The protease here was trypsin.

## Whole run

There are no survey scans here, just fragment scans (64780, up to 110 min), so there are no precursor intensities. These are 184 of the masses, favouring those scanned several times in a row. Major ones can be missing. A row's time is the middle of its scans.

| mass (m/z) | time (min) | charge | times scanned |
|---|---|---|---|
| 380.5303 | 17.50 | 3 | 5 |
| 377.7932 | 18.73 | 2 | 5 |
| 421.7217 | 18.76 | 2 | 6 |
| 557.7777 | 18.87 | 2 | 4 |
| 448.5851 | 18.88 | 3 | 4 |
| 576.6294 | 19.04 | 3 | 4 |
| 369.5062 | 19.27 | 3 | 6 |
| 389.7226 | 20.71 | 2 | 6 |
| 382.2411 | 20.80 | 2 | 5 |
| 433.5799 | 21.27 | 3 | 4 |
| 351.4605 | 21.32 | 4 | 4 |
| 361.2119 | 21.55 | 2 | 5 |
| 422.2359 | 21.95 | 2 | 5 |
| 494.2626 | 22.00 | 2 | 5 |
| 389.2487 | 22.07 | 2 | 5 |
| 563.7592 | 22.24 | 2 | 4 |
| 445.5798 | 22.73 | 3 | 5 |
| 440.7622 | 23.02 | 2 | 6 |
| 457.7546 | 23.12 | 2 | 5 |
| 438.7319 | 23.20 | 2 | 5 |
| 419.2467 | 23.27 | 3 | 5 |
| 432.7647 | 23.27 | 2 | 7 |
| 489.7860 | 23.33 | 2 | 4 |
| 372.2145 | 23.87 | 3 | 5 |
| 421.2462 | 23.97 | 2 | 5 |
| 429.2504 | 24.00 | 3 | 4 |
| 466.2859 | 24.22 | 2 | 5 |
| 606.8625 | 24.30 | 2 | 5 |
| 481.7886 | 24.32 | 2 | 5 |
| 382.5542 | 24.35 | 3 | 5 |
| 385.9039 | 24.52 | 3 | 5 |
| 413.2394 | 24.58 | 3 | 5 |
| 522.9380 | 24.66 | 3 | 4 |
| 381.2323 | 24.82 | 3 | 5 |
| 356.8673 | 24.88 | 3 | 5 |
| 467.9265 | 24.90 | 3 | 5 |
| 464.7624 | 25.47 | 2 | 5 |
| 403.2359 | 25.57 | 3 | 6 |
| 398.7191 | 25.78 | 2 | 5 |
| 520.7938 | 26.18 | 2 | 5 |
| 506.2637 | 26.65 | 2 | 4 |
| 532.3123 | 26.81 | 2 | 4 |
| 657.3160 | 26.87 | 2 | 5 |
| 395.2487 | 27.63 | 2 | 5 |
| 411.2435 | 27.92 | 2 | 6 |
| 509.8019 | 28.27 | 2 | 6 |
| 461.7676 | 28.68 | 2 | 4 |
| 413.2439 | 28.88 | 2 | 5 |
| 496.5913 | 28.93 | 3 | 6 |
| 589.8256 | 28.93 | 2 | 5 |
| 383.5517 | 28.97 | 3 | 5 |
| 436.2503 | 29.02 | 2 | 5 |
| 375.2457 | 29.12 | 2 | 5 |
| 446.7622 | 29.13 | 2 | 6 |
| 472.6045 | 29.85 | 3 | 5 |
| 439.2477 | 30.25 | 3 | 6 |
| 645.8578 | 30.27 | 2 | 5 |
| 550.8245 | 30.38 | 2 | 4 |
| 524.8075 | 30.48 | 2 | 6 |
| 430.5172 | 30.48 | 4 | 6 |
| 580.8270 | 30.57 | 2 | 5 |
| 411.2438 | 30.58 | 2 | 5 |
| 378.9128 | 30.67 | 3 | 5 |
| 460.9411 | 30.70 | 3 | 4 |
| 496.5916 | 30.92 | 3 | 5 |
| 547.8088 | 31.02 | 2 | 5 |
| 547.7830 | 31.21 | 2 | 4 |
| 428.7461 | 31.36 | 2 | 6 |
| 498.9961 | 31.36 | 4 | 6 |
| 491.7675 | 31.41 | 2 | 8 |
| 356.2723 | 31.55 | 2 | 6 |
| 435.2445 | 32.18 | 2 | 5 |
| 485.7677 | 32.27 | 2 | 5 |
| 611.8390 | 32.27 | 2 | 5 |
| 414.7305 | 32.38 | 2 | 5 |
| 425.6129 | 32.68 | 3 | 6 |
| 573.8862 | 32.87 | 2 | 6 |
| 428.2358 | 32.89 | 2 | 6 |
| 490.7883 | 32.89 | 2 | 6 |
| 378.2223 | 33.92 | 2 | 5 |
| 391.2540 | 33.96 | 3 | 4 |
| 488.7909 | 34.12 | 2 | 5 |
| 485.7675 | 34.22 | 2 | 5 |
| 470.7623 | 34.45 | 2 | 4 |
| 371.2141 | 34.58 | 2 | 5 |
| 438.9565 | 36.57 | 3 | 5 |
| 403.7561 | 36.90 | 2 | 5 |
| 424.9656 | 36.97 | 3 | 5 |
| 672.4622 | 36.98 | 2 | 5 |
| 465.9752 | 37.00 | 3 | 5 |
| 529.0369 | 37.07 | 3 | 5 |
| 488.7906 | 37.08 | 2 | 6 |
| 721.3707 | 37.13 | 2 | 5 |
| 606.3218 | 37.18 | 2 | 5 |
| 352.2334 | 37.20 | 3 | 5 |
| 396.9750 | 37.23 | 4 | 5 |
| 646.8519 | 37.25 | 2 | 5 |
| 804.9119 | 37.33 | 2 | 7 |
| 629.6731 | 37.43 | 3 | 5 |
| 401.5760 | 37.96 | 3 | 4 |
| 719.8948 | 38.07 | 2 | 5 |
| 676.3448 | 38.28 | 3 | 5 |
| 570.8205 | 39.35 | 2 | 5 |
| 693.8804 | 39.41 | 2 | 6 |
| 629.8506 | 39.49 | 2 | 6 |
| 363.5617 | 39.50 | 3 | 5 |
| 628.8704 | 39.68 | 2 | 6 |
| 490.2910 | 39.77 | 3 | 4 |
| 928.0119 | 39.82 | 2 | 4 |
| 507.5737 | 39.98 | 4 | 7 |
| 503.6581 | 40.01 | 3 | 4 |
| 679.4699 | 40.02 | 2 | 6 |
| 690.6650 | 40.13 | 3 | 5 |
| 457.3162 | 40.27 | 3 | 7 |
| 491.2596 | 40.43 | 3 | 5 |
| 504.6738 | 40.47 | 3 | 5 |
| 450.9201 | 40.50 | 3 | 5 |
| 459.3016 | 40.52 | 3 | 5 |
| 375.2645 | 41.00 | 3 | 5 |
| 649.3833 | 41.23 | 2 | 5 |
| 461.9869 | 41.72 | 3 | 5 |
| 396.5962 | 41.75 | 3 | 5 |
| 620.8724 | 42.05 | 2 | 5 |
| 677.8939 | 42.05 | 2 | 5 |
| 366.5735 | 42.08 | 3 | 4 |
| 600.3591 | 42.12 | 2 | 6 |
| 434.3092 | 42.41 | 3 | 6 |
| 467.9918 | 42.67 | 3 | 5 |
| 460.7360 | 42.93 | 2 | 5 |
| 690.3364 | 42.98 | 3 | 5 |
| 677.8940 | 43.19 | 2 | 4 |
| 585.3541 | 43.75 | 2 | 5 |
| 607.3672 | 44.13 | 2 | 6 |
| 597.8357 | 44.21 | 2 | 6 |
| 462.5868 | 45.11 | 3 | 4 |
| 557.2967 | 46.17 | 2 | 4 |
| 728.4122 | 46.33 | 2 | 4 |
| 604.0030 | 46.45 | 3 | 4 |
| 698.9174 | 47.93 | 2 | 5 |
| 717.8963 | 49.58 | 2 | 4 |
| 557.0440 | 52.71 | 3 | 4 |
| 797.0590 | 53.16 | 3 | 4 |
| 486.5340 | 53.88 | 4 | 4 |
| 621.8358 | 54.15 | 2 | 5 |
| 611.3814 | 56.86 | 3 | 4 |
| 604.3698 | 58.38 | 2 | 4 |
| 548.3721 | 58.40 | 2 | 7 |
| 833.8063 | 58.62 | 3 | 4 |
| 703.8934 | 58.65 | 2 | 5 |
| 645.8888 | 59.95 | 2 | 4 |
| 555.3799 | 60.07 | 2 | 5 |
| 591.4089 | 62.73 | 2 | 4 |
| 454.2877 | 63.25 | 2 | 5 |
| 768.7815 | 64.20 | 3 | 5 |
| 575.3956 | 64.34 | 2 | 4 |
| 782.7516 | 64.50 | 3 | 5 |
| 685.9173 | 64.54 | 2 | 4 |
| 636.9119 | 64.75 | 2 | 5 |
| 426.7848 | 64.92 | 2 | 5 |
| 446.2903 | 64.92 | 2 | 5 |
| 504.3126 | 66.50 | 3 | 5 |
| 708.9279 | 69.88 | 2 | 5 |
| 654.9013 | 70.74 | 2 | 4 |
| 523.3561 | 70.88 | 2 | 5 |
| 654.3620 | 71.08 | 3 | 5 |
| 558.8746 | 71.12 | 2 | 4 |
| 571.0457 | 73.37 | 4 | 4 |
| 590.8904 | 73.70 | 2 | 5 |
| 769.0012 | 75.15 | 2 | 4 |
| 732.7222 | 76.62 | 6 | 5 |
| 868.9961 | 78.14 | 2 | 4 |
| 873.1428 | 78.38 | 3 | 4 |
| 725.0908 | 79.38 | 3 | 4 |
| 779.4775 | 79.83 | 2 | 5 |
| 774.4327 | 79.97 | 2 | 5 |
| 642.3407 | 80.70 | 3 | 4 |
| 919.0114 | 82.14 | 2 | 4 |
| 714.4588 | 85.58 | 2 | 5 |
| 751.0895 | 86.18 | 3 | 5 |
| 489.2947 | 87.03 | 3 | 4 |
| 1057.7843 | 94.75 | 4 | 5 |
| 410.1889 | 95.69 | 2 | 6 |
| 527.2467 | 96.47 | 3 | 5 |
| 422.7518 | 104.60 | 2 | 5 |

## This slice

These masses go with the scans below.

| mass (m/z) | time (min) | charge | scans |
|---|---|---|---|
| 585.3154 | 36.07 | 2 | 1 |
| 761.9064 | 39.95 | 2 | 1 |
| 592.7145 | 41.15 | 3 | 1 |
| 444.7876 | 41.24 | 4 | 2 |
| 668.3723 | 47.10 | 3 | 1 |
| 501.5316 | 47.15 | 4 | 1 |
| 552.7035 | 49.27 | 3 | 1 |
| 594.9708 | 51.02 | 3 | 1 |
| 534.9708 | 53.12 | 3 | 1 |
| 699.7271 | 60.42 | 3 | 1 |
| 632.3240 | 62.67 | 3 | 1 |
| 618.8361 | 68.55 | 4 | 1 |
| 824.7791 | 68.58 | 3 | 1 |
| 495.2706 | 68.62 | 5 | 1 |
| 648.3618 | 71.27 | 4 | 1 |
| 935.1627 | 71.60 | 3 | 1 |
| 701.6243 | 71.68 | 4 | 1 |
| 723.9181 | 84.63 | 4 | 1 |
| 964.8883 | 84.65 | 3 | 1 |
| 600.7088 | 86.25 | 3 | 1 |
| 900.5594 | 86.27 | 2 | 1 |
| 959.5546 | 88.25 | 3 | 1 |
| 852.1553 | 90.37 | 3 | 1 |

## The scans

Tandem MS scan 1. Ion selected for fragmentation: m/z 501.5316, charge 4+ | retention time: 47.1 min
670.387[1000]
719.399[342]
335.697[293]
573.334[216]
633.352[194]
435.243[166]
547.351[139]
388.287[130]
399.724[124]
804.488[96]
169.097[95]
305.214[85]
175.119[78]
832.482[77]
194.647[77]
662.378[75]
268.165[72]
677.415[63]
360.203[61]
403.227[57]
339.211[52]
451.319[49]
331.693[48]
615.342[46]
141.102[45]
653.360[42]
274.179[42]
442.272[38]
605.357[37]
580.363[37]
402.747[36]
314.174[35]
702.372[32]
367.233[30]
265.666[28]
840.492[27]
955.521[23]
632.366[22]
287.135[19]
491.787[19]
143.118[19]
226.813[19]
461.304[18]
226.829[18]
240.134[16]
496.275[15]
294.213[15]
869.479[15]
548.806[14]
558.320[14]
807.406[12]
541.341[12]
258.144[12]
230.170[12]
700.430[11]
Fragment matches: {"y(1)": 451.319, "y(2)": 580.363, "y(3)": 677.415, "y(3)^2": 339.211, "b(1)": 442.272, "b(2)": 541.341, "b(3)": 670.387, "b(3)^2": 335.697, "b(4)^2": 399.724, "b(5)": 869.479, "b(5)^2": 435.243, "b(6)^2": 491.787, "b(7)^2": 548.806, "intact tag": 305.214}
Best match: (tmtpro)-HVEQALNETPEK(tmtpro)
How sure: high

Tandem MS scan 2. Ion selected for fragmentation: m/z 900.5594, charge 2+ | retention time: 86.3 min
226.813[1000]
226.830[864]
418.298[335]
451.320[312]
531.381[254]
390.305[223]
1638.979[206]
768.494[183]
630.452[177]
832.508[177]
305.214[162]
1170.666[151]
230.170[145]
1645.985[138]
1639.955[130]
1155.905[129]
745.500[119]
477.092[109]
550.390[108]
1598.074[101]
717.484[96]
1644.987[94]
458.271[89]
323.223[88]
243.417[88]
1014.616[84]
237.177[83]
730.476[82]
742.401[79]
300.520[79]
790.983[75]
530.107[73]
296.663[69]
Fragment matches: {"y(1)": 451.320, "y(4)": 768.494, "y(8)": 1170.666, "b(1)": 418.298, "b(2)": 531.381, "b(3)": 630.452, "b(4)": 717.484, "b(5)": 832.508, "b(7)-H2O": 1014.616, "a(1)": 390.305, "intact tag": 305.214}
Best match: (tmtpro)-ILVSDTVGFIK(tmtpro)
How sure: high

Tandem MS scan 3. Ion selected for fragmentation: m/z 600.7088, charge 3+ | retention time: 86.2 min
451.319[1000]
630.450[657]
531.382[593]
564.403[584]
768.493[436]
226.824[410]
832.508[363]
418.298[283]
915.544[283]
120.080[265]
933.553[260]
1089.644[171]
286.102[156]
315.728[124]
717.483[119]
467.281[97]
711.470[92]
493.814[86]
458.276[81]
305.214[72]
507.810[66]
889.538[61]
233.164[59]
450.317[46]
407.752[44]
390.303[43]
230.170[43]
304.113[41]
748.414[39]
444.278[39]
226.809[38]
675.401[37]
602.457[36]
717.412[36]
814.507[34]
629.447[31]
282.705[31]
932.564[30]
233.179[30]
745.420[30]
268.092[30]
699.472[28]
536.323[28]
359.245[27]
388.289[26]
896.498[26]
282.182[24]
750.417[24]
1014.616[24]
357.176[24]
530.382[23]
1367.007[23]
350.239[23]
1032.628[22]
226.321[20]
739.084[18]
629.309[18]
The same neutral mass as scan 2, at another charge and at about the same time. The peaks in common include that scan's b(1), b(2), b(3), b(4), b(5), y(1) and y(4).
Fragment matches: {"y(1)": 451.319, "y(2)": 564.403, "y(2)^2": 282.705, "y(3)": 711.470, "y(4)": 768.493, "b(1)": 418.298, "b(2)": 531.382, "b(3)": 630.450, "b(4)": 717.483, "b(5)": 832.508, "b(6)": 933.553, "b(7)": 1032.628, "b(8)": 1089.644, "b(4)-H2O": 699.472, "b(6)-H2O": 915.544, "b(7)-H2O": 1014.616, "a(1)": 390.303, "a(3)": 602.457, "int SDT-H2O": 286.102, "int SDT": 304.113, "F immonium": 120.080, "intact tag": 305.214}
Best match: (tmtpro)-ILVSDTVGFIK(tmtpro)
How sure: high

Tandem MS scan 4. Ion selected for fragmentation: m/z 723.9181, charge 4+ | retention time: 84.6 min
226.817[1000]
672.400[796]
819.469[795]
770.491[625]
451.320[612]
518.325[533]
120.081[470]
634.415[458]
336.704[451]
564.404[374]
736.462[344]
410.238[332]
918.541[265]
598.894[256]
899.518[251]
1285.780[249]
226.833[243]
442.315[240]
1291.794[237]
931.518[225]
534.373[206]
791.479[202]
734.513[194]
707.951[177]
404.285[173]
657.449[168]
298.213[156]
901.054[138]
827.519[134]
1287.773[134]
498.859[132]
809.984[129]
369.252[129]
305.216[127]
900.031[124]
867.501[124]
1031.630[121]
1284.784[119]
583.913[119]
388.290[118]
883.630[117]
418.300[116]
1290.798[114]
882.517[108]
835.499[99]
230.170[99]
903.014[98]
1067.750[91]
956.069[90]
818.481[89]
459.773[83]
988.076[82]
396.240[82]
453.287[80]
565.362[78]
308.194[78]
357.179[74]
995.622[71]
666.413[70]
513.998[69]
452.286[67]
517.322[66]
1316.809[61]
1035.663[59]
Fragment matches: {"y(1)": 451.320, "y(2)": 883.630, "y(2)^2": 442.315, "y(3)^2": 498.859, "y(4)": 1067.750, "y(4)^2": 534.373, "y(5)^2": 598.894, "y(6)^2": 634.415, "y(7)^2": 707.951, "y(8)^2": 736.462, "y(9)^2": 809.984, "y(10)^2": 867.501, "y(11)^2": 903.014, "y(12)^2": 931.518, "y(13)^2": 988.076, "b(1)": 404.285, "b(2)": 518.325, "b(4)": 672.400, "b(5)": 819.469, "b(6)": 918.541, "b(7)": 1031.630, "y(10)-CH4SO^2": 835.499, "y(12)-CH4SO^2": 899.518, "y(13)-CH4SO^2": 956.069, "a(5)": 791.479, "int LGAD": 357.179, "F immonium": 120.081, "intact tag": 305.216}
Best match: (tmtpro)-VNPGFVLGADM(ox)GFAEAIK(tmtpro)K(tmtpro)
How sure: high

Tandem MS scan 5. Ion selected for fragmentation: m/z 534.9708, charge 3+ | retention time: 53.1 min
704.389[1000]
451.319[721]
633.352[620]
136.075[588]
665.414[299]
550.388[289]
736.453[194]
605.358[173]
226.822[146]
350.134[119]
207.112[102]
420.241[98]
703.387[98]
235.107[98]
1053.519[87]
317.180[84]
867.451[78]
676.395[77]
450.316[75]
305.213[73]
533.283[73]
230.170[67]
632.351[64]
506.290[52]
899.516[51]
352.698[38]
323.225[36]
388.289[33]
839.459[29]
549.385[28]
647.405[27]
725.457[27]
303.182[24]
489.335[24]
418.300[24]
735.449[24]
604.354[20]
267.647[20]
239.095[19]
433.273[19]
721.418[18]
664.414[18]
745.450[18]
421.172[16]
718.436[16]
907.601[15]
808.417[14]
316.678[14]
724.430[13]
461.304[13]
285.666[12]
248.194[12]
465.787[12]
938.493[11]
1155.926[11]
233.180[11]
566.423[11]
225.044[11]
Fragment matches: {"y(1)": 451.319, "y(2)": 550.388, "y(3)": 665.414, "y(4)": 736.453, "y(5)": 899.516, "b(1)": 420.241, "b(3)": 633.352, "b(4)": 704.389, "b(5)": 867.451, "b(6)": 938.493, "b(7)": 1053.519, "y(3)-H2O": 647.405, "y(4)-H2O": 718.436, "a(2)": 506.290, "a(3)": 605.358, "a(4)": 676.395, "a(5)": 839.459, "int AY-CO": 207.112, "int AY": 235.107, "int YAD": 350.134, "int AYAD": 421.172, "Y immonium": 136.075, "intact tag": 305.213}
Best match: (tmtpro)-DNVAYADVK(tmtpro)
How sure: high

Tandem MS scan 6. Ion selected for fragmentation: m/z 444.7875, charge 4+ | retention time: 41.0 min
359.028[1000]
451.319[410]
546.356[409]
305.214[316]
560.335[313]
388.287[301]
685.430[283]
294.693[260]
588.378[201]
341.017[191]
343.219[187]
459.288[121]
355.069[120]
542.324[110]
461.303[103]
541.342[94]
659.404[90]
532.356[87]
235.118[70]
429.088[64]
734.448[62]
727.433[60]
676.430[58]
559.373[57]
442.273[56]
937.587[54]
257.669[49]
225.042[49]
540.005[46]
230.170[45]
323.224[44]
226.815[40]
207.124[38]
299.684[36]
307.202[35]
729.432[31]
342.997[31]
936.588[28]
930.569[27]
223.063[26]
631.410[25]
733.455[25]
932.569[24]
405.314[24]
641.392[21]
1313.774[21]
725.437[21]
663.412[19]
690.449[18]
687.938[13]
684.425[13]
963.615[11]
Fragment matches: {"y(1)": 451.319, "y(2)": 588.378, "y(2)^2": 294.693, "y(3)": 685.430, "y(3)^2": 343.219, "y(4)^2": 559.373, "y(7)^2": 687.938, "b(2)": 459.288, "b(3)": 560.335, "b(4)": 659.404, "b(5)^2": 546.356, "b(7)^2": 663.412, "b(3)-H2O": 542.324, "b(4)-H2O": 641.392, "a(4)": 631.410, "int PH-CO": 207.124, "int PH": 235.118, "int GTVK(tmtpro)": 690.449, "intact tag": 305.214}
Best match: (tmtpro)-PGTVK(tmtpro)PHK(tmtpro)
How sure: high

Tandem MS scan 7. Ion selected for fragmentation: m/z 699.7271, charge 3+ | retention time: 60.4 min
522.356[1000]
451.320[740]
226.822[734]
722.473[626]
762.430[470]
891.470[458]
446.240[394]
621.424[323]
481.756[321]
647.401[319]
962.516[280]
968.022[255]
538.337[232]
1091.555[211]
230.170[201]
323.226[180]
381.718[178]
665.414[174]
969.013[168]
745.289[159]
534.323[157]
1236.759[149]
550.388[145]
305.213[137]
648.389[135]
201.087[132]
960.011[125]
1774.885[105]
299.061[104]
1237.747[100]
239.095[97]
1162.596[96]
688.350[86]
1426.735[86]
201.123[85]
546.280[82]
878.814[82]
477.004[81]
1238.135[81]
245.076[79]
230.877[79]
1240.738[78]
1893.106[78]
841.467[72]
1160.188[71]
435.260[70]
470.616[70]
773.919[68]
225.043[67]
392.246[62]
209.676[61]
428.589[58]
Fragment matches: {"y(1)": 451.320, "y(2)": 522.356, "y(3)": 621.424, "y(4)": 722.473, "b(2)": 534.323, "b(3)": 647.401, "b(4)": 762.430, "b(5)": 891.470, "b(6)": 962.516, "b(7)": 1091.555, "b(8)": 1162.596, "y(12)-NH3^2": 773.919, "int EA": 201.087, "int VT": 201.123, "int N(deam)E": 245.076, "intact tag": 305.213}
Best match: (tmtpro)-TQLN(deam)EAEANVTVAK(tmtpro)
How sure: fairly high
Alternatives: (tmtpro)-TQ(deam)LNEAEANVTVAK(tmtpro) (very low)
The doubt is over which residue is modified.

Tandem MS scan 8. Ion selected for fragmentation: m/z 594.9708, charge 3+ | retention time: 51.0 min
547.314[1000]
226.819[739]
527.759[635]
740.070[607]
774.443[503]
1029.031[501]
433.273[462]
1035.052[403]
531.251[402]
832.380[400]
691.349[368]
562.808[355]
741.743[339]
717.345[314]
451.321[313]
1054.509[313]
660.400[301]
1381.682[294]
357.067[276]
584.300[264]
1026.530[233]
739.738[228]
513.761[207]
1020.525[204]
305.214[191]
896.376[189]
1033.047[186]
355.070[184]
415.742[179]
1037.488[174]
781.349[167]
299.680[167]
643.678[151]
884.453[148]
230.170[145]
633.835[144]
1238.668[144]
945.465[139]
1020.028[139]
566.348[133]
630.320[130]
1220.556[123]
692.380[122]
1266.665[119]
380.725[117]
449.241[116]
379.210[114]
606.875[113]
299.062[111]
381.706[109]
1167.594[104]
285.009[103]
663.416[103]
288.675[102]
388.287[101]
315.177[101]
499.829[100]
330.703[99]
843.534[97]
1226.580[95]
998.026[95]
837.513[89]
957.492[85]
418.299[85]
Fragment matches: {"y(7)": 781.349, "y(8)": 896.376, "b(1)": 433.273, "b(2)": 547.314, "b(3)": 660.400, "b(4)": 774.443, "y(3)-CH4SO": 315.177, "y(5)-CH4SO": 531.251, "y(6)-CH4SO": 630.320, "y(8)-CH4SO": 832.380, "y(9)-CH4SO": 945.465, "intact tag": 305.214}
Best match: (tmtpro)-QNLNIDSVSEM(ox)RG
How sure: high
Probably mixed in: (tmtpro)-RDGEYEIVDK(tmtpro)DK(tmtpro) (4+, m/z 595.59): y(1) 451.321, y(2) 566.348, b(6) 1054.509, b(7) 1167.594, b(8) 1266.665, b(9) 1381.682

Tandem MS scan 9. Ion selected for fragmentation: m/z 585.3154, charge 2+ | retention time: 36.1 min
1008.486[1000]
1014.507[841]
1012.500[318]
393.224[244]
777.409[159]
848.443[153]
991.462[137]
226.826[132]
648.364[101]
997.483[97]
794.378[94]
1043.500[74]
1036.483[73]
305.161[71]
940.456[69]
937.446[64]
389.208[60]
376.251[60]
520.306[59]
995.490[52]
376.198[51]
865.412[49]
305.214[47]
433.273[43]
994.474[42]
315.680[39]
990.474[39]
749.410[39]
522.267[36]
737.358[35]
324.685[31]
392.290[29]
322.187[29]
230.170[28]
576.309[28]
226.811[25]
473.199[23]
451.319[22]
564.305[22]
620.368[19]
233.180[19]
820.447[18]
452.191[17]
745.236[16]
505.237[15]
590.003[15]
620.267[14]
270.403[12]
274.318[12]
Fragment matches: {"y(2)": 322.187, "y(3)": 393.224, "y(4)": 522.267, "y(6)": 737.358, "y(7)": 794.378, "b(1)": 376.251, "b(2)": 433.273, "b(3)": 520.306, "b(4)": 648.364, "b(5)": 777.409, "b(6)": 848.443, "y(2)-NH3": 305.161, "y(3)-NH3": 376.198, "y(4)-NH3": 505.237, "a(4)": 620.368, "a(5)": 749.410, "a(6)": 820.447, "precursor-H2O^2": 576.309, "intact tag": 305.214}
Best match: (tmtpro)-AGSQEAFR
How sure: high

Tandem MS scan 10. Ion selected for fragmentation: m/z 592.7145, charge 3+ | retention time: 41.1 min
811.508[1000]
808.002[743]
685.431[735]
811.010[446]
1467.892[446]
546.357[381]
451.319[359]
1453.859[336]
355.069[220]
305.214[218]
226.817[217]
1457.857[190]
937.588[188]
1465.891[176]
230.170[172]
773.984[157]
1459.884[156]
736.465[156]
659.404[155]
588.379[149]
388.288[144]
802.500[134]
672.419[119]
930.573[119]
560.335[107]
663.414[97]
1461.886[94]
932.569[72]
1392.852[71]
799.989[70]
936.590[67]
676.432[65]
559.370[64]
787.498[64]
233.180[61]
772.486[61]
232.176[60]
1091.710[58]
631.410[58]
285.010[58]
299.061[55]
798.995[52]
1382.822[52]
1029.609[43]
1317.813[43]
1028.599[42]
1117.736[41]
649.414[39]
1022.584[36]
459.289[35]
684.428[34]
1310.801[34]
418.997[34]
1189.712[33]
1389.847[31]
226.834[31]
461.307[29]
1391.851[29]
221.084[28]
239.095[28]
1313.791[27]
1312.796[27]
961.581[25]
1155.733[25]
Same neutral mass as scan 6, at another charge and at about the same time. Recurring here: scan 6's b(3), b(4), b(5)^2, b(7)^2, y(1), y(2), y(3) and y(4)^2.
Fragment matches: {"y(1)": 451.319, "y(2)": 588.379, "y(3)": 685.431, "y(4)": 1117.736, "y(4)^2": 559.370, "b(2)": 459.289, "b(3)": 560.335, "b(4)": 659.404, "b(5)": 1091.710, "b(5)^2": 546.357, "b(7)^2": 663.414, "a(4)": 631.410, "intact tag": 305.214}
Best match: (tmtpro)-PGTVK(tmtpro)PHK(tmtpro)
How sure: high

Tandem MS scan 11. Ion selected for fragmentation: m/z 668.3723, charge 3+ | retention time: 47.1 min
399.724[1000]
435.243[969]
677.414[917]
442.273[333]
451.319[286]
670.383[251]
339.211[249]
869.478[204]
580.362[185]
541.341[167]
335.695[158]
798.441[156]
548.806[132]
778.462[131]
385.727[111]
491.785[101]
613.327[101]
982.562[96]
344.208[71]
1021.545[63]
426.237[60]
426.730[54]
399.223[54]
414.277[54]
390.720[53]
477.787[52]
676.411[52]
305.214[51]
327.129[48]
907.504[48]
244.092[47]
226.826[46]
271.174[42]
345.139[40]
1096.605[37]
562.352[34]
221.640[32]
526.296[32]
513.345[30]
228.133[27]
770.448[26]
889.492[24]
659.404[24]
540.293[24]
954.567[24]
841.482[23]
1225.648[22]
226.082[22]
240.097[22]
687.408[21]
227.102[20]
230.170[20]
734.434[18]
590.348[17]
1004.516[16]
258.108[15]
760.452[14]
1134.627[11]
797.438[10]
The same neutral mass as scan 1, at another charge and at about the same time. Shared peaks include scan 1's b(5), b(5)^2, b(6)^2, b(7)^2, y(1), y(2), y(3) and y(3)^2.
Fragment matches: {"y(1)": 451.319, "y(2)": 580.362, "y(3)": 677.414, "y(3)^2": 339.211, "y(4)": 778.462, "y(5)": 907.504, "y(6)": 1021.545, "y(7)": 1134.627, "b(1)": 442.273, "b(1)^2": 221.640, "b(2)": 541.341, "b(2)^2": 271.174, "b(3)": 670.383, "b(3)^2": 335.695, "b(4)": 798.441, "b(4)^2": 399.724, "b(5)": 869.478, "b(5)^2": 435.243, "b(6)": 982.562, "b(6)^2": 491.785, "b(7)": 1096.605, "b(7)^2": 548.806, "b(8)": 1225.648, "b(8)^2": 613.327, "y(2)-H2O": 562.352, "y(3)-H2O": 659.404, "y(4)-H2O": 760.452, "y(5)-H2O": 889.492, "y(6)-NH3": 1004.516, "b(4)-H2O^2": 390.720, "b(5)-H2O^2": 426.237, "b(5)-NH3^2": 426.730, "b(7)-NH3^2": 540.293, "a(1)": 414.277, "a(2)": 513.345, "a(4)": 770.448, "a(5)": 841.482, "a(6)": 954.567, "int NE-H2O": 226.082, "int PE": 227.102, "int LN": 228.133, "int EQ-H2O": 240.097, "int NE": 244.092, "int EQ": 258.108, "int NET-H2O": 327.129, "int NET": 345.139, "intact tag": 305.214}
Best match: (tmtpro)-HVEQALNETPEK(tmtpro)
How sure: high

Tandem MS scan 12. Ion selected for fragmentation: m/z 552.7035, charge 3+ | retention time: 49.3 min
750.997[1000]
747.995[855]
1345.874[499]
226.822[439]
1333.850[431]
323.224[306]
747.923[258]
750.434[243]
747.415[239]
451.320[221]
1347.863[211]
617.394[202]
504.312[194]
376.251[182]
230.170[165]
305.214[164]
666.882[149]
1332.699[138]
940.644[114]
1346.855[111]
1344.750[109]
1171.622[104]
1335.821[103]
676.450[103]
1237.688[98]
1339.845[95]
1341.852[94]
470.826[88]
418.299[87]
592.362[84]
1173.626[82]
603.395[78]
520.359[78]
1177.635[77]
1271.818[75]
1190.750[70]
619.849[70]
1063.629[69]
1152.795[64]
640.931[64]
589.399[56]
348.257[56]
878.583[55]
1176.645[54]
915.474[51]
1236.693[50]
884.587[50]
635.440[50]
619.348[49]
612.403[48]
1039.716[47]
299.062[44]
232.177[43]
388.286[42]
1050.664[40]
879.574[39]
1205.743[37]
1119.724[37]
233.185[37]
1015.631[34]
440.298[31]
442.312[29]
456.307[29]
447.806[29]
Fragment matches: {"y(1)": 451.320, "y(2)^2": 442.312, "y(3)": 940.644, "y(3)^2": 470.826, "y(4)": 1039.716, "y(4)^2": 520.359, "y(5)": 1152.795, "y(6)^2": 640.931, "b(1)": 376.251, "b(2)": 504.312, "b(3)": 617.394, "b(6)^2": 603.395, "a(1)": 348.257, "a(3)": 589.399, "intact tag": 305.214}
Best match: (tmtpro)-AQIVGK(tmtpro)K(tmtpro)
How sure: high

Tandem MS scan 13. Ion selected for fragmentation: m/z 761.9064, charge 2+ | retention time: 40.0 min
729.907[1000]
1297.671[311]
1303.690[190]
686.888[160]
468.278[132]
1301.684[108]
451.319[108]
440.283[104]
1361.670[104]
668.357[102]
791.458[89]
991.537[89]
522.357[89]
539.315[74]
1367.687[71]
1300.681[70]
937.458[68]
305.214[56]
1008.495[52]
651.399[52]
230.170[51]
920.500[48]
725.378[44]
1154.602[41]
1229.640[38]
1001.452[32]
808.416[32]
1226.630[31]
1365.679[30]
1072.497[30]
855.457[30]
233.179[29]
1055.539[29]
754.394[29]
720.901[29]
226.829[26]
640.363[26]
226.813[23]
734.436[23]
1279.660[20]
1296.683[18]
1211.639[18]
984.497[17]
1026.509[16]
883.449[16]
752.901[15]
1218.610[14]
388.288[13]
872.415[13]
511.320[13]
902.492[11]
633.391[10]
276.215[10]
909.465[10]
Fragment matches: {"y(1)": 451.319, "y(2)": 522.357, "y(3)": 651.399, "y(5)": 855.457, "y(6)": 984.497, "y(7)": 1055.539, "b(1)": 468.278, "b(2)": 539.315, "b(3)": 668.357, "b(4)": 725.378, "b(5)": 872.415, "b(6)": 1001.452, "b(7)": 1072.497, "y(3)-H2O": 633.391, "y(4)-CH4SO": 734.436, "y(5)-CH4SO": 791.458, "y(6)-CH4SO": 920.500, "y(7)-CH4SO": 991.537, "b(5)-CH4SO": 808.416, "b(6)-CH4SO": 937.458, "b(7)-CH4SO": 1008.495, "a(1)": 440.283, "a(2)": 511.320, "a(3)": 640.363, "precursor-CH4SO^2": 729.907, "precursor-H2O^2": 752.901, "intact tag": 305.214}
Best match: (tmtpro)-YAEGM(ox)EAK(tmtpro)
How sure: high

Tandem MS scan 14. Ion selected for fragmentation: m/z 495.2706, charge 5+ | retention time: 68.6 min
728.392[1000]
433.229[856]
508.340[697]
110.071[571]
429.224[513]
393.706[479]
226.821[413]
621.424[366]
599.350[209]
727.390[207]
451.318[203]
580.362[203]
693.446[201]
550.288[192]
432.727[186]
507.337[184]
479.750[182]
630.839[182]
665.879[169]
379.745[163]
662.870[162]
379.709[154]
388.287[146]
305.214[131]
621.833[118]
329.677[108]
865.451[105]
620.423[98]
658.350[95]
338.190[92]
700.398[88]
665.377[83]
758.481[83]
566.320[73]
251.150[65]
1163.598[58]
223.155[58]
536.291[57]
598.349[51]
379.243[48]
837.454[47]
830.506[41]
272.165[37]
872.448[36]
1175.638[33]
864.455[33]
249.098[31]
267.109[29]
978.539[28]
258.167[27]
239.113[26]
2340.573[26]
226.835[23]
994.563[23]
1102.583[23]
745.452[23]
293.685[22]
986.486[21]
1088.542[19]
Fragment matches: {"y(1)": 451.318, "y(2)": 580.362, "y(3)": 693.446, "y(4)": 830.506, "y(7)^2": 566.320, "y(8)^2": 630.839, "b(2)^2": 272.165, "b(3)": 658.350, "b(3)^2": 329.677, "b(4)^2": 393.706, "b(5)^2": 429.224, "b(6)": 986.486, "b(7)^2": 550.288, "y(8)-H2O^2": 621.833, "H immonium": 110.071, "intact tag": 305.214}
Best match: (tmtpro)-THDQAELIEEATHLEK(tmtpro)
How sure: high
Probably mixed in: (tmtpro)-FFEHLK(tmtpro)G (3+, m/z 495.96): y(2) 508.340, b(2) 599.350, y(3) 621.424, b(3) 728.392, y(4) 758.481, b(4) 865.451, b(5) 978.539

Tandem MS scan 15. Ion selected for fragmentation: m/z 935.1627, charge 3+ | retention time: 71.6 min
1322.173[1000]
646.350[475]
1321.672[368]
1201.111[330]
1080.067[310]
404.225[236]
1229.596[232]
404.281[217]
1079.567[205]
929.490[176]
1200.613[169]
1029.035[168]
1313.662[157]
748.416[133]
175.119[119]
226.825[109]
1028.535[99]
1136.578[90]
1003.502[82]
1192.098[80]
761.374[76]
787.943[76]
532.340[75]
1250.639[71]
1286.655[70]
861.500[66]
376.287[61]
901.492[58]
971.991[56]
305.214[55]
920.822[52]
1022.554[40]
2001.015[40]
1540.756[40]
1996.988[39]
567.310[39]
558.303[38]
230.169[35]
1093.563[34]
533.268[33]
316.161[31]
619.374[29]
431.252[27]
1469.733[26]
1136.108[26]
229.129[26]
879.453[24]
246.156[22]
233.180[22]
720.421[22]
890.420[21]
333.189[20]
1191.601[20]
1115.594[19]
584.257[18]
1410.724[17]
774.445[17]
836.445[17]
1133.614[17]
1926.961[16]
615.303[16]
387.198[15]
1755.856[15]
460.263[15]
Fragment matches: {"y(1)": 175.119, "y(2)": 246.156, "y(3)": 333.189, "y(4)": 404.225, "y(5)": 533.268, "y(6)": 646.350, "y(7)": 761.374, "y(8)": 890.420, "y(9)": 1003.502, "y(11)": 1229.596, "y(11)^2": 615.303, "y(16)^2": 879.453, "y(18)^2": 971.991, "y(19)^2": 1028.535, "y(21)^2": 1136.578, "b(1)": 404.281, "b(2)": 532.340, "b(3)": 619.374, "b(4)": 748.416, "b(5)": 861.500, "b(8)": 1133.614, "b(12)^2": 787.943, "b(17)^2": 1079.567, "b(18)^2": 1136.108, "y(2)-NH3": 229.129, "y(3)-NH3": 316.161, "y(4)-NH3": 387.198, "y(13)-NH3": 1469.733, "y(14)-NH3": 1540.756, "y(22)-H2O^2": 1191.601, "b(6)-NH3": 901.492, "b(8)-H2O": 1115.594, "a(1)": 376.287, "a(4)": 720.421, "precursor-NH3^3": 929.490, "int PELED": 584.257, "intact tag": 305.214, "y(19)^2 13C": 1029.035, "b(17)^2 13C": 1080.067}
Best match: (tmtpro)-VQSELGQSLATRPELEDIEASAR
How sure: high

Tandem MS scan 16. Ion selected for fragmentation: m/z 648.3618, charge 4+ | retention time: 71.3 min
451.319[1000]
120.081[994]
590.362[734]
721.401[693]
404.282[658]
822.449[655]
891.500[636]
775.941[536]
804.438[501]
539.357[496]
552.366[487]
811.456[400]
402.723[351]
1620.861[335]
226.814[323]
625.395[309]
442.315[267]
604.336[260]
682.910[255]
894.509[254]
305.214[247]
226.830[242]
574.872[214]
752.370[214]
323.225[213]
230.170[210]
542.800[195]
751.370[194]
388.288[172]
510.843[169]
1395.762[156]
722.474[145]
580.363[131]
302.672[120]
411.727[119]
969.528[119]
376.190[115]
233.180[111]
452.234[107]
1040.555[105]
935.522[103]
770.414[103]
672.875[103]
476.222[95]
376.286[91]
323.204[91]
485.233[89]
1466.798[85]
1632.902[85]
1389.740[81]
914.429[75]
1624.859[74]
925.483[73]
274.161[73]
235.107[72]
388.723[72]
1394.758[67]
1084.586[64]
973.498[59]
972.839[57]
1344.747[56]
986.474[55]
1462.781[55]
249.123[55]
Fragment matches: {"y(1)": 451.319, "y(2)^2": 442.315, "y(3)^2": 510.843, "y(4)^2": 539.357, "y(5)^2": 574.872, "y(6)^2": 625.395, "y(7)^2": 682.910, "y(9)^2": 775.941, "y(10)^2": 811.456, "y(12)^2": 935.522, "b(1)": 404.282, "b(2)": 590.362, "b(3)": 721.401, "b(4)": 822.449, "b(6)": 1040.555, "b(4)-H2O": 804.438, "a(1)": 376.286, "int TF": 249.123, "F immonium": 120.081, "intact tag": 305.214}
Best match: (tmtpro)-VWMTFAGEDTAGHK(tmtpro)K(tmtpro)
How sure: high

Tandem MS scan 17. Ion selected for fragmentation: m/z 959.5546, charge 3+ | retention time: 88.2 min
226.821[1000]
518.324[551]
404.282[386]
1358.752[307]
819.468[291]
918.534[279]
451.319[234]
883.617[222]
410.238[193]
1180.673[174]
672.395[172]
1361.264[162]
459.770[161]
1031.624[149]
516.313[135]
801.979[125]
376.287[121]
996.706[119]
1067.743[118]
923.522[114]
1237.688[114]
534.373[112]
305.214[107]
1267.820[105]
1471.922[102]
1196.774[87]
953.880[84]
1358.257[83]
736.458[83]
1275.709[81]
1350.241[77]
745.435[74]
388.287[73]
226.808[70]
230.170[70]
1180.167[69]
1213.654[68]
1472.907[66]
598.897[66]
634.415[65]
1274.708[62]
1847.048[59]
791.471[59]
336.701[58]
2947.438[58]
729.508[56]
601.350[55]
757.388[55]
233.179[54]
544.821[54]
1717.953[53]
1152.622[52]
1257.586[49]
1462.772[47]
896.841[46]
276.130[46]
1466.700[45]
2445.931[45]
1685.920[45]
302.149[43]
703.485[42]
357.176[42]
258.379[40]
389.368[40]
Compared with scan 4, the neutral mass is about 16.00 Da lighter. The peaks in common include scan 4's b(7), y(1), y(2), y(4), y(4)^2, y(5)^2, y(6)^2 and y(8)^2. Moved by the same mass, divided by the ion's charge: that scan's y(9)^2 to 801.979, y(12)^2 to 923.522.
Fragment matches: {"y(1)": 451.319, "y(2)": 883.617, "y(3)": 996.706, "y(4)": 1067.743, "y(4)^2": 534.373, "y(5)": 1196.774, "y(5)^2": 598.897, "y(6)": 1267.820, "y(6)^2": 634.415, "y(8)": 1471.922, "y(8)^2": 736.458, "y(9)^2": 801.979, "y(10)": 1717.953, "y(12)^2": 923.522, "y(17)^2": 1180.167, "b(1)": 404.282, "b(2)": 518.324, "b(4)": 672.395, "b(5)": 819.468, "b(6)": 918.534, "b(7)": 1031.624, "b(10)": 1274.708, "b(12)": 1462.772, "b(18)^2": 1213.654, "a(1)": 376.287, "a(5)": 791.471, "precursor-NH3^3": 953.880, "int PGF": 302.149, "int LGAD": 357.176, "intact tag": 305.214, "y(17)^2 13C": 1180.673, "b(10) 13C": 1275.709}
Best match: (tmtpro)-VNPGFVLGADMGFAEAIK(tmtpro)K(tmtpro)
How sure: high

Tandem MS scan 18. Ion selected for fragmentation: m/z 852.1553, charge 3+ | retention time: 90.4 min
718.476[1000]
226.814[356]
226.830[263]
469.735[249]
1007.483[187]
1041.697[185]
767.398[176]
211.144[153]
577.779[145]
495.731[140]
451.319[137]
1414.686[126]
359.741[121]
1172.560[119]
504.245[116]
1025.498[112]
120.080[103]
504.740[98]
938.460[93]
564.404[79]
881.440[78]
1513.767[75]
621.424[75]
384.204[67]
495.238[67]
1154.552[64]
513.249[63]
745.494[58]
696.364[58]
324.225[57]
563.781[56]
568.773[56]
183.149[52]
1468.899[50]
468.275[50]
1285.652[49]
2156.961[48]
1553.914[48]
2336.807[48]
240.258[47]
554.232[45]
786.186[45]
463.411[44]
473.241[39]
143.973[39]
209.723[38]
Fragment matches: {"y(1)": 451.319, "y(2)": 564.404, "y(3)": 621.424, "y(4)": 718.476, "y(4)^2": 359.741, "y(7)": 1041.697, "b(1)": 468.275, "b(4)": 696.364, "b(5)": 767.398, "b(6)": 881.440, "b(7)": 938.460, "b(8)": 1025.498, "b(9)": 1172.560, "b(10)": 1285.652, "b(11)": 1414.686, "b(12)": 1513.767, "b(8)-H2O": 1007.483, "b(9)-H2O": 1154.552, "int PL-CO": 183.149, "int PL": 211.144, "int PLL": 324.225, "F immonium": 120.080}
Best match: (tmtpro)-YGGNANGSFLEVPLLPGIK(tmtpro)
How sure: high

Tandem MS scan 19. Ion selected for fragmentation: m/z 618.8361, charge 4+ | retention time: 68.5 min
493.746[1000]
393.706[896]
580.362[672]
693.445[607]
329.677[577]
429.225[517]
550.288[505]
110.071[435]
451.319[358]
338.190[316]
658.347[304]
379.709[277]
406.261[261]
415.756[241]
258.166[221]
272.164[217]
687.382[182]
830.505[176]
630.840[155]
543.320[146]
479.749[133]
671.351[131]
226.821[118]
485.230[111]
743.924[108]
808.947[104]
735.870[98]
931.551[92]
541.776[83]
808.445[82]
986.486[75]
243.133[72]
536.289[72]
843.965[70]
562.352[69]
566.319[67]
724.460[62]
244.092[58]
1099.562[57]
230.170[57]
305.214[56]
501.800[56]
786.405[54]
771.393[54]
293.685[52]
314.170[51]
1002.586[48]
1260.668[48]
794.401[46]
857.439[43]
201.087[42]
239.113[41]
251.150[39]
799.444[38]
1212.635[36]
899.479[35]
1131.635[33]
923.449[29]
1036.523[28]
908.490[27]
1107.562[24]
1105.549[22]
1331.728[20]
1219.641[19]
The same neutral mass as scan 14, in a different charge state and at about the same time. Recurring here: that scan's b(6), b(7)^2, y(1), y(2), y(3), y(4), y(7)^2 and y(8)^2.
Fragment matches: {"y(1)": 451.319, "y(2)": 580.362, "y(3)": 693.445, "y(4)": 830.505, "y(4)^2": 415.756, "y(5)": 931.551, "y(6)": 1002.586, "y(6)^2": 501.800, "y(7)": 1131.635, "y(7)^2": 566.319, "y(8)": 1260.668, "y(8)^2": 630.840, "y(9)^2": 687.382, "y(10)^2": 743.924, "y(11)^2": 808.445, "y(12)^2": 843.965, "b(1)": 406.261, "b(2)": 543.320, "b(2)^2": 272.164, "b(3)": 658.347, "b(3)^2": 329.677, "b(4)": 786.405, "b(4)^2": 393.706, "b(5)": 857.439, "b(5)^2": 429.225, "b(6)": 986.486, "b(6)^2": 493.746, "b(7)": 1099.562, "b(7)^2": 550.288, "b(9)^2": 671.351, "b(10)^2": 735.870, "b(11)^2": 771.393, "y(2)-H2O": 562.352, "y(11)-H2O^2": 799.444, "y(13)-NH3^2": 899.479, "b(6)-NH3^2": 485.230, "b(7)-NH3^2": 541.776, "int AE": 201.087, "int TH": 239.113, "int EL": 243.133, "int DQ": 244.092, "int HL": 251.150, "int AEL": 314.170, "H immonium": 110.071, "intact tag": 305.214, "y(11)^2 13C": 808.947}
Best match: (tmtpro)-THDQAELIEEATHLEK(tmtpro)
How sure: high

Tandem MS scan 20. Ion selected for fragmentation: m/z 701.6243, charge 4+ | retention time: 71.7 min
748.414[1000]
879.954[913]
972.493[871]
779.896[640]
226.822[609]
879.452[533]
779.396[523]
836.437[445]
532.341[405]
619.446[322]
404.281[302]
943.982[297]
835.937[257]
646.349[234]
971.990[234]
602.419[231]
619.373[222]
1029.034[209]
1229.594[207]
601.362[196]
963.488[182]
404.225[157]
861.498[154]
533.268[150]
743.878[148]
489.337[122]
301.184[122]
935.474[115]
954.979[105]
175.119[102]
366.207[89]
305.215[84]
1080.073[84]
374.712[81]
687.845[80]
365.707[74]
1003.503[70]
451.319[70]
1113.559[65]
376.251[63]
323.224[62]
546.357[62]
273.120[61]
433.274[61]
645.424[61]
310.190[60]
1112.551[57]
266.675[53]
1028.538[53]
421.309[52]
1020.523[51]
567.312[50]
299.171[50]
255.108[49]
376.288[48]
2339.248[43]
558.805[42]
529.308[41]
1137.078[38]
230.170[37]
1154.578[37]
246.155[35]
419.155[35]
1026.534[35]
The same neutral mass as scan 15, in a different charge state and at about the same time. Shared peaks include scan 15's y(4), y(5), y(6), y(9), y(11), y(16)^2, y(18)^2 and y(19)^2.
Fragment matches: {"y(1)": 175.119, "y(2)": 246.155, "y(4)": 404.225, "y(5)": 533.268, "y(6)": 646.349, "y(9)": 1003.503, "y(11)": 1229.594, "y(13)^2": 743.878, "y(14)^2": 779.396, "y(15)^2": 835.937, "y(16)^2": 879.452, "y(18)^2": 971.990, "y(19)^2": 1028.538, "b(1)": 404.281, "b(2)": 532.341, "b(3)": 619.373, "b(4)": 748.414, "b(5)": 861.498, "y(18)-NH3^2": 963.488, "b(3)-H2O": 601.362, "a(1)": 376.288, "int GQS-H2O": 255.108, "int GQS": 273.120, "int LGQ": 299.171, "intact tag": 305.215, "y(14)^2 13C": 779.896, "y(15)^2 13C": 836.437, "y(16)^2 13C": 879.954}
Best match: (tmtpro)-VQSELGQSLATRPELEDIEASAR
How sure: high

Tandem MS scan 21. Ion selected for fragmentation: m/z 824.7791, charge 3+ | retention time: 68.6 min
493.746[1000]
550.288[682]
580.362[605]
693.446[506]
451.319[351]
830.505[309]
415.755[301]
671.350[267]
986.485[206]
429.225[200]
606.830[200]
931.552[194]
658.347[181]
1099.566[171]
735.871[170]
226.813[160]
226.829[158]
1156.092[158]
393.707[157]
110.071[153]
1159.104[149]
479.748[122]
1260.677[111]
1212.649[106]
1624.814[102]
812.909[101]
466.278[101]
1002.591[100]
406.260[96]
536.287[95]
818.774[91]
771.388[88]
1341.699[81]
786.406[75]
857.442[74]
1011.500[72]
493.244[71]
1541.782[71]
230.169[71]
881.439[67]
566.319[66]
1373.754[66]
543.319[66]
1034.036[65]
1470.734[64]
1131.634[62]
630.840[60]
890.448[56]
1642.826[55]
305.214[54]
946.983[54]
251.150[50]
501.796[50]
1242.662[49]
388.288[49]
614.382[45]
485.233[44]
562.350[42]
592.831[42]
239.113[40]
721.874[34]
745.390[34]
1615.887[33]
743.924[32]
Same neutral mass as scan 19, at another charge and at about the same time. The peaks in common include scan 19's y(5), y(6), y(6)^2, y(7), y(7)^2, y(8), y(8)^2 and y(10)^2.
Fragment matches: {"y(1)": 451.319, "y(2)": 580.362, "y(3)": 693.446, "y(4)": 830.505, "y(4)^2": 415.755, "y(5)": 931.552, "y(5)^2": 466.278, "y(6)": 1002.591, "y(6)^2": 501.796, "y(7)": 1131.634, "y(7)^2": 566.319, "y(8)": 1260.677, "y(8)^2": 630.840, "y(9)": 1373.754, "y(10)^2": 743.924, "y(11)": 1615.887, "y(15)^2": 1034.036, "b(1)": 406.260, "b(2)": 543.319, "b(3)": 658.347, "b(4)": 786.406, "b(4)^2": 393.707, "b(5)": 857.442, "b(5)^2": 429.225, "b(6)": 986.485, "b(6)^2": 493.746, "b(7)": 1099.566, "b(7)^2": 550.288, "b(8)": 1212.649, "b(8)^2": 606.830, "b(9)": 1341.699, "b(9)^2": 671.350, "b(10)": 1470.734, "b(10)^2": 735.871, "b(11)": 1541.782, "b(11)^2": 771.388, "b(12)": 1642.826, "b(13)^2": 890.448, "b(14)^2": 946.983, "b(15)^2": 1011.500, "y(2)-H2O": 562.350, "y(8)-H2O": 1242.662, "b(6)-NH3^2": 485.233, "b(12)-H2O": 1624.814, "b(12)-H2O^2": 812.909, "b(13)-H2O^2": 881.439, "precursor-H2O^3": 818.774, "int TH": 239.113, "int HL": 251.150, "H immonium": 110.071, "intact tag": 305.214}
Best match: (tmtpro)-THDQAELIEEATHLEK(tmtpro)
How sure: high

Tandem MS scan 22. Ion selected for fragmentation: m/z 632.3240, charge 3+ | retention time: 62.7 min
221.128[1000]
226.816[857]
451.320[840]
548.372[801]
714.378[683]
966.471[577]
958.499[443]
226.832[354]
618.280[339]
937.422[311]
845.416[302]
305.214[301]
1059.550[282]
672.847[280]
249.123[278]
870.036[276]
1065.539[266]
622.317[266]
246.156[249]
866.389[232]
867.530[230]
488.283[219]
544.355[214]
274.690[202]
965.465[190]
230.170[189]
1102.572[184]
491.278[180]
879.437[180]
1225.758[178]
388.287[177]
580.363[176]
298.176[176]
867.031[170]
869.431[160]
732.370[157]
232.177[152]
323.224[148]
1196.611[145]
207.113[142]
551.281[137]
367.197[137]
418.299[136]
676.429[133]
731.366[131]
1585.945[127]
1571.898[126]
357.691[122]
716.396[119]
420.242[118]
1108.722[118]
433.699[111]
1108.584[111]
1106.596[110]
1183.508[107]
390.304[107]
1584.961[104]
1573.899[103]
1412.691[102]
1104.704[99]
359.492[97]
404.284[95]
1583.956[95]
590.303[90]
Fragment matches: {"y(1)": 451.320, "y(2)": 548.372, "y(2)^2": 274.690, "b(1)": 420.242, "b(2)": 491.278, "b(3)": 622.317, "b(5)": 866.389, "b(6)": 937.422, "intact tag": 305.214}
Best match: (tmtpro)-DAMEDAMGGYPK(tmtpro) as its M+2 isotope
How sure: fairly high

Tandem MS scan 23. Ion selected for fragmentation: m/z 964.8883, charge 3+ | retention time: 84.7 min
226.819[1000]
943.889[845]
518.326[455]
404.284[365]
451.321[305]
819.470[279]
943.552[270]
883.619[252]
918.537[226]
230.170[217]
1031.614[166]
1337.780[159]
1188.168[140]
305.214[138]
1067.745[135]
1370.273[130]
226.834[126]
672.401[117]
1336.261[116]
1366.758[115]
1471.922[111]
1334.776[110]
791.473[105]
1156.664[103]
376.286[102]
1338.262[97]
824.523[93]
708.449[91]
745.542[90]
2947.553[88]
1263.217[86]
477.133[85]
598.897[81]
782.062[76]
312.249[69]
Same neutral mass as scan 4, at another charge and at about the same time. Shared peaks include scan 4's b(4), b(5), b(6), b(7), y(1), y(2), y(4) and y(5)^2.
Fragment matches: {"y(1)": 451.321, "y(2)": 883.619, "y(4)": 1067.745, "y(5)^2": 598.897, "y(8)": 1471.922, "y(17)^2": 1188.168, "b(1)": 404.284, "b(2)": 518.326, "b(4)": 672.401, "b(5)": 819.470, "b(6)": 918.537, "b(7)": 1031.614, "a(1)": 376.286, "a(5)": 791.473, "precursor-CH4SO^3": 943.552, "intact tag": 305.214, "precursor-CH4SO^3 13C": 943.889}
Best match: (tmtpro)-VNPGFVLGADM(ox)GFAEAIK(tmtpro)K(tmtpro)
How sure: high

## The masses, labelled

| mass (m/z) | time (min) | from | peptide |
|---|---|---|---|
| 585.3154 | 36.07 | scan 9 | (tmtpro)-AGSQEAFR |
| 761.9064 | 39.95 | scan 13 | (tmtpro)-YAEGM(ox)EAK(tmtpro) |
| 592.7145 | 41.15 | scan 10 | (tmtpro)-PGTVK(tmtpro)PHK(tmtpro) |
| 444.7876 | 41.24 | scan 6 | (tmtpro)-PGTVK(tmtpro)PHK(tmtpro) |
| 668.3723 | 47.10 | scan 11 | (tmtpro)-HVEQALNETPEK(tmtpro) |
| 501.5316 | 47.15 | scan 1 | (tmtpro)-HVEQALNETPEK(tmtpro) |
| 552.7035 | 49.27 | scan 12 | (tmtpro)-AQIVGK(tmtpro)K(tmtpro) |
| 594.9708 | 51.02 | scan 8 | (tmtpro)-QNLNIDSVSEM(ox)RG |
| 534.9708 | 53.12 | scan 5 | (tmtpro)-DNVAYADVK(tmtpro) |
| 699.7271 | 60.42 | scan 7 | (tmtpro)-TQLN(deam)EAEANVTVAK(tmtpro) (site uncertain) |
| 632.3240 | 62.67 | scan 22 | (tmtpro)-DAMEDAMGGYPK(tmtpro) as its M+2 isotope |
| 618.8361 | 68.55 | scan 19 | (tmtpro)-THDQAELIEEATHLEK(tmtpro) |
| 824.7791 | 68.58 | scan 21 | (tmtpro)-THDQAELIEEATHLEK(tmtpro) |
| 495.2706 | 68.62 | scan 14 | (tmtpro)-THDQAELIEEATHLEK(tmtpro) |
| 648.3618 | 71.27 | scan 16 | (tmtpro)-VWMTFAGEDTAGHK(tmtpro)K(tmtpro) |
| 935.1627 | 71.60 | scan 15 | (tmtpro)-VQSELGQSLATRPELEDIEASAR |
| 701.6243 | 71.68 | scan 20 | (tmtpro)-VQSELGQSLATRPELEDIEASAR |
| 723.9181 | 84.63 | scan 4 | (tmtpro)-VNPGFVLGADM(ox)GFAEAIK(tmtpro)K(tmtpro) |
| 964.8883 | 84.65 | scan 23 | (tmtpro)-VNPGFVLGADM(ox)GFAEAIK(tmtpro)K(tmtpro) |
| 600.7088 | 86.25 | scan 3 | (tmtpro)-ILVSDTVGFIK(tmtpro) |
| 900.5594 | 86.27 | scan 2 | (tmtpro)-ILVSDTVGFIK(tmtpro) |
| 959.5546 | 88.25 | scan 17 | (tmtpro)-VNPGFVLGADMGFAEAIK(tmtpro)K(tmtpro) |
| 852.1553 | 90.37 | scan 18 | (tmtpro)-YGGNANGSFLEVPLLPGIK(tmtpro) |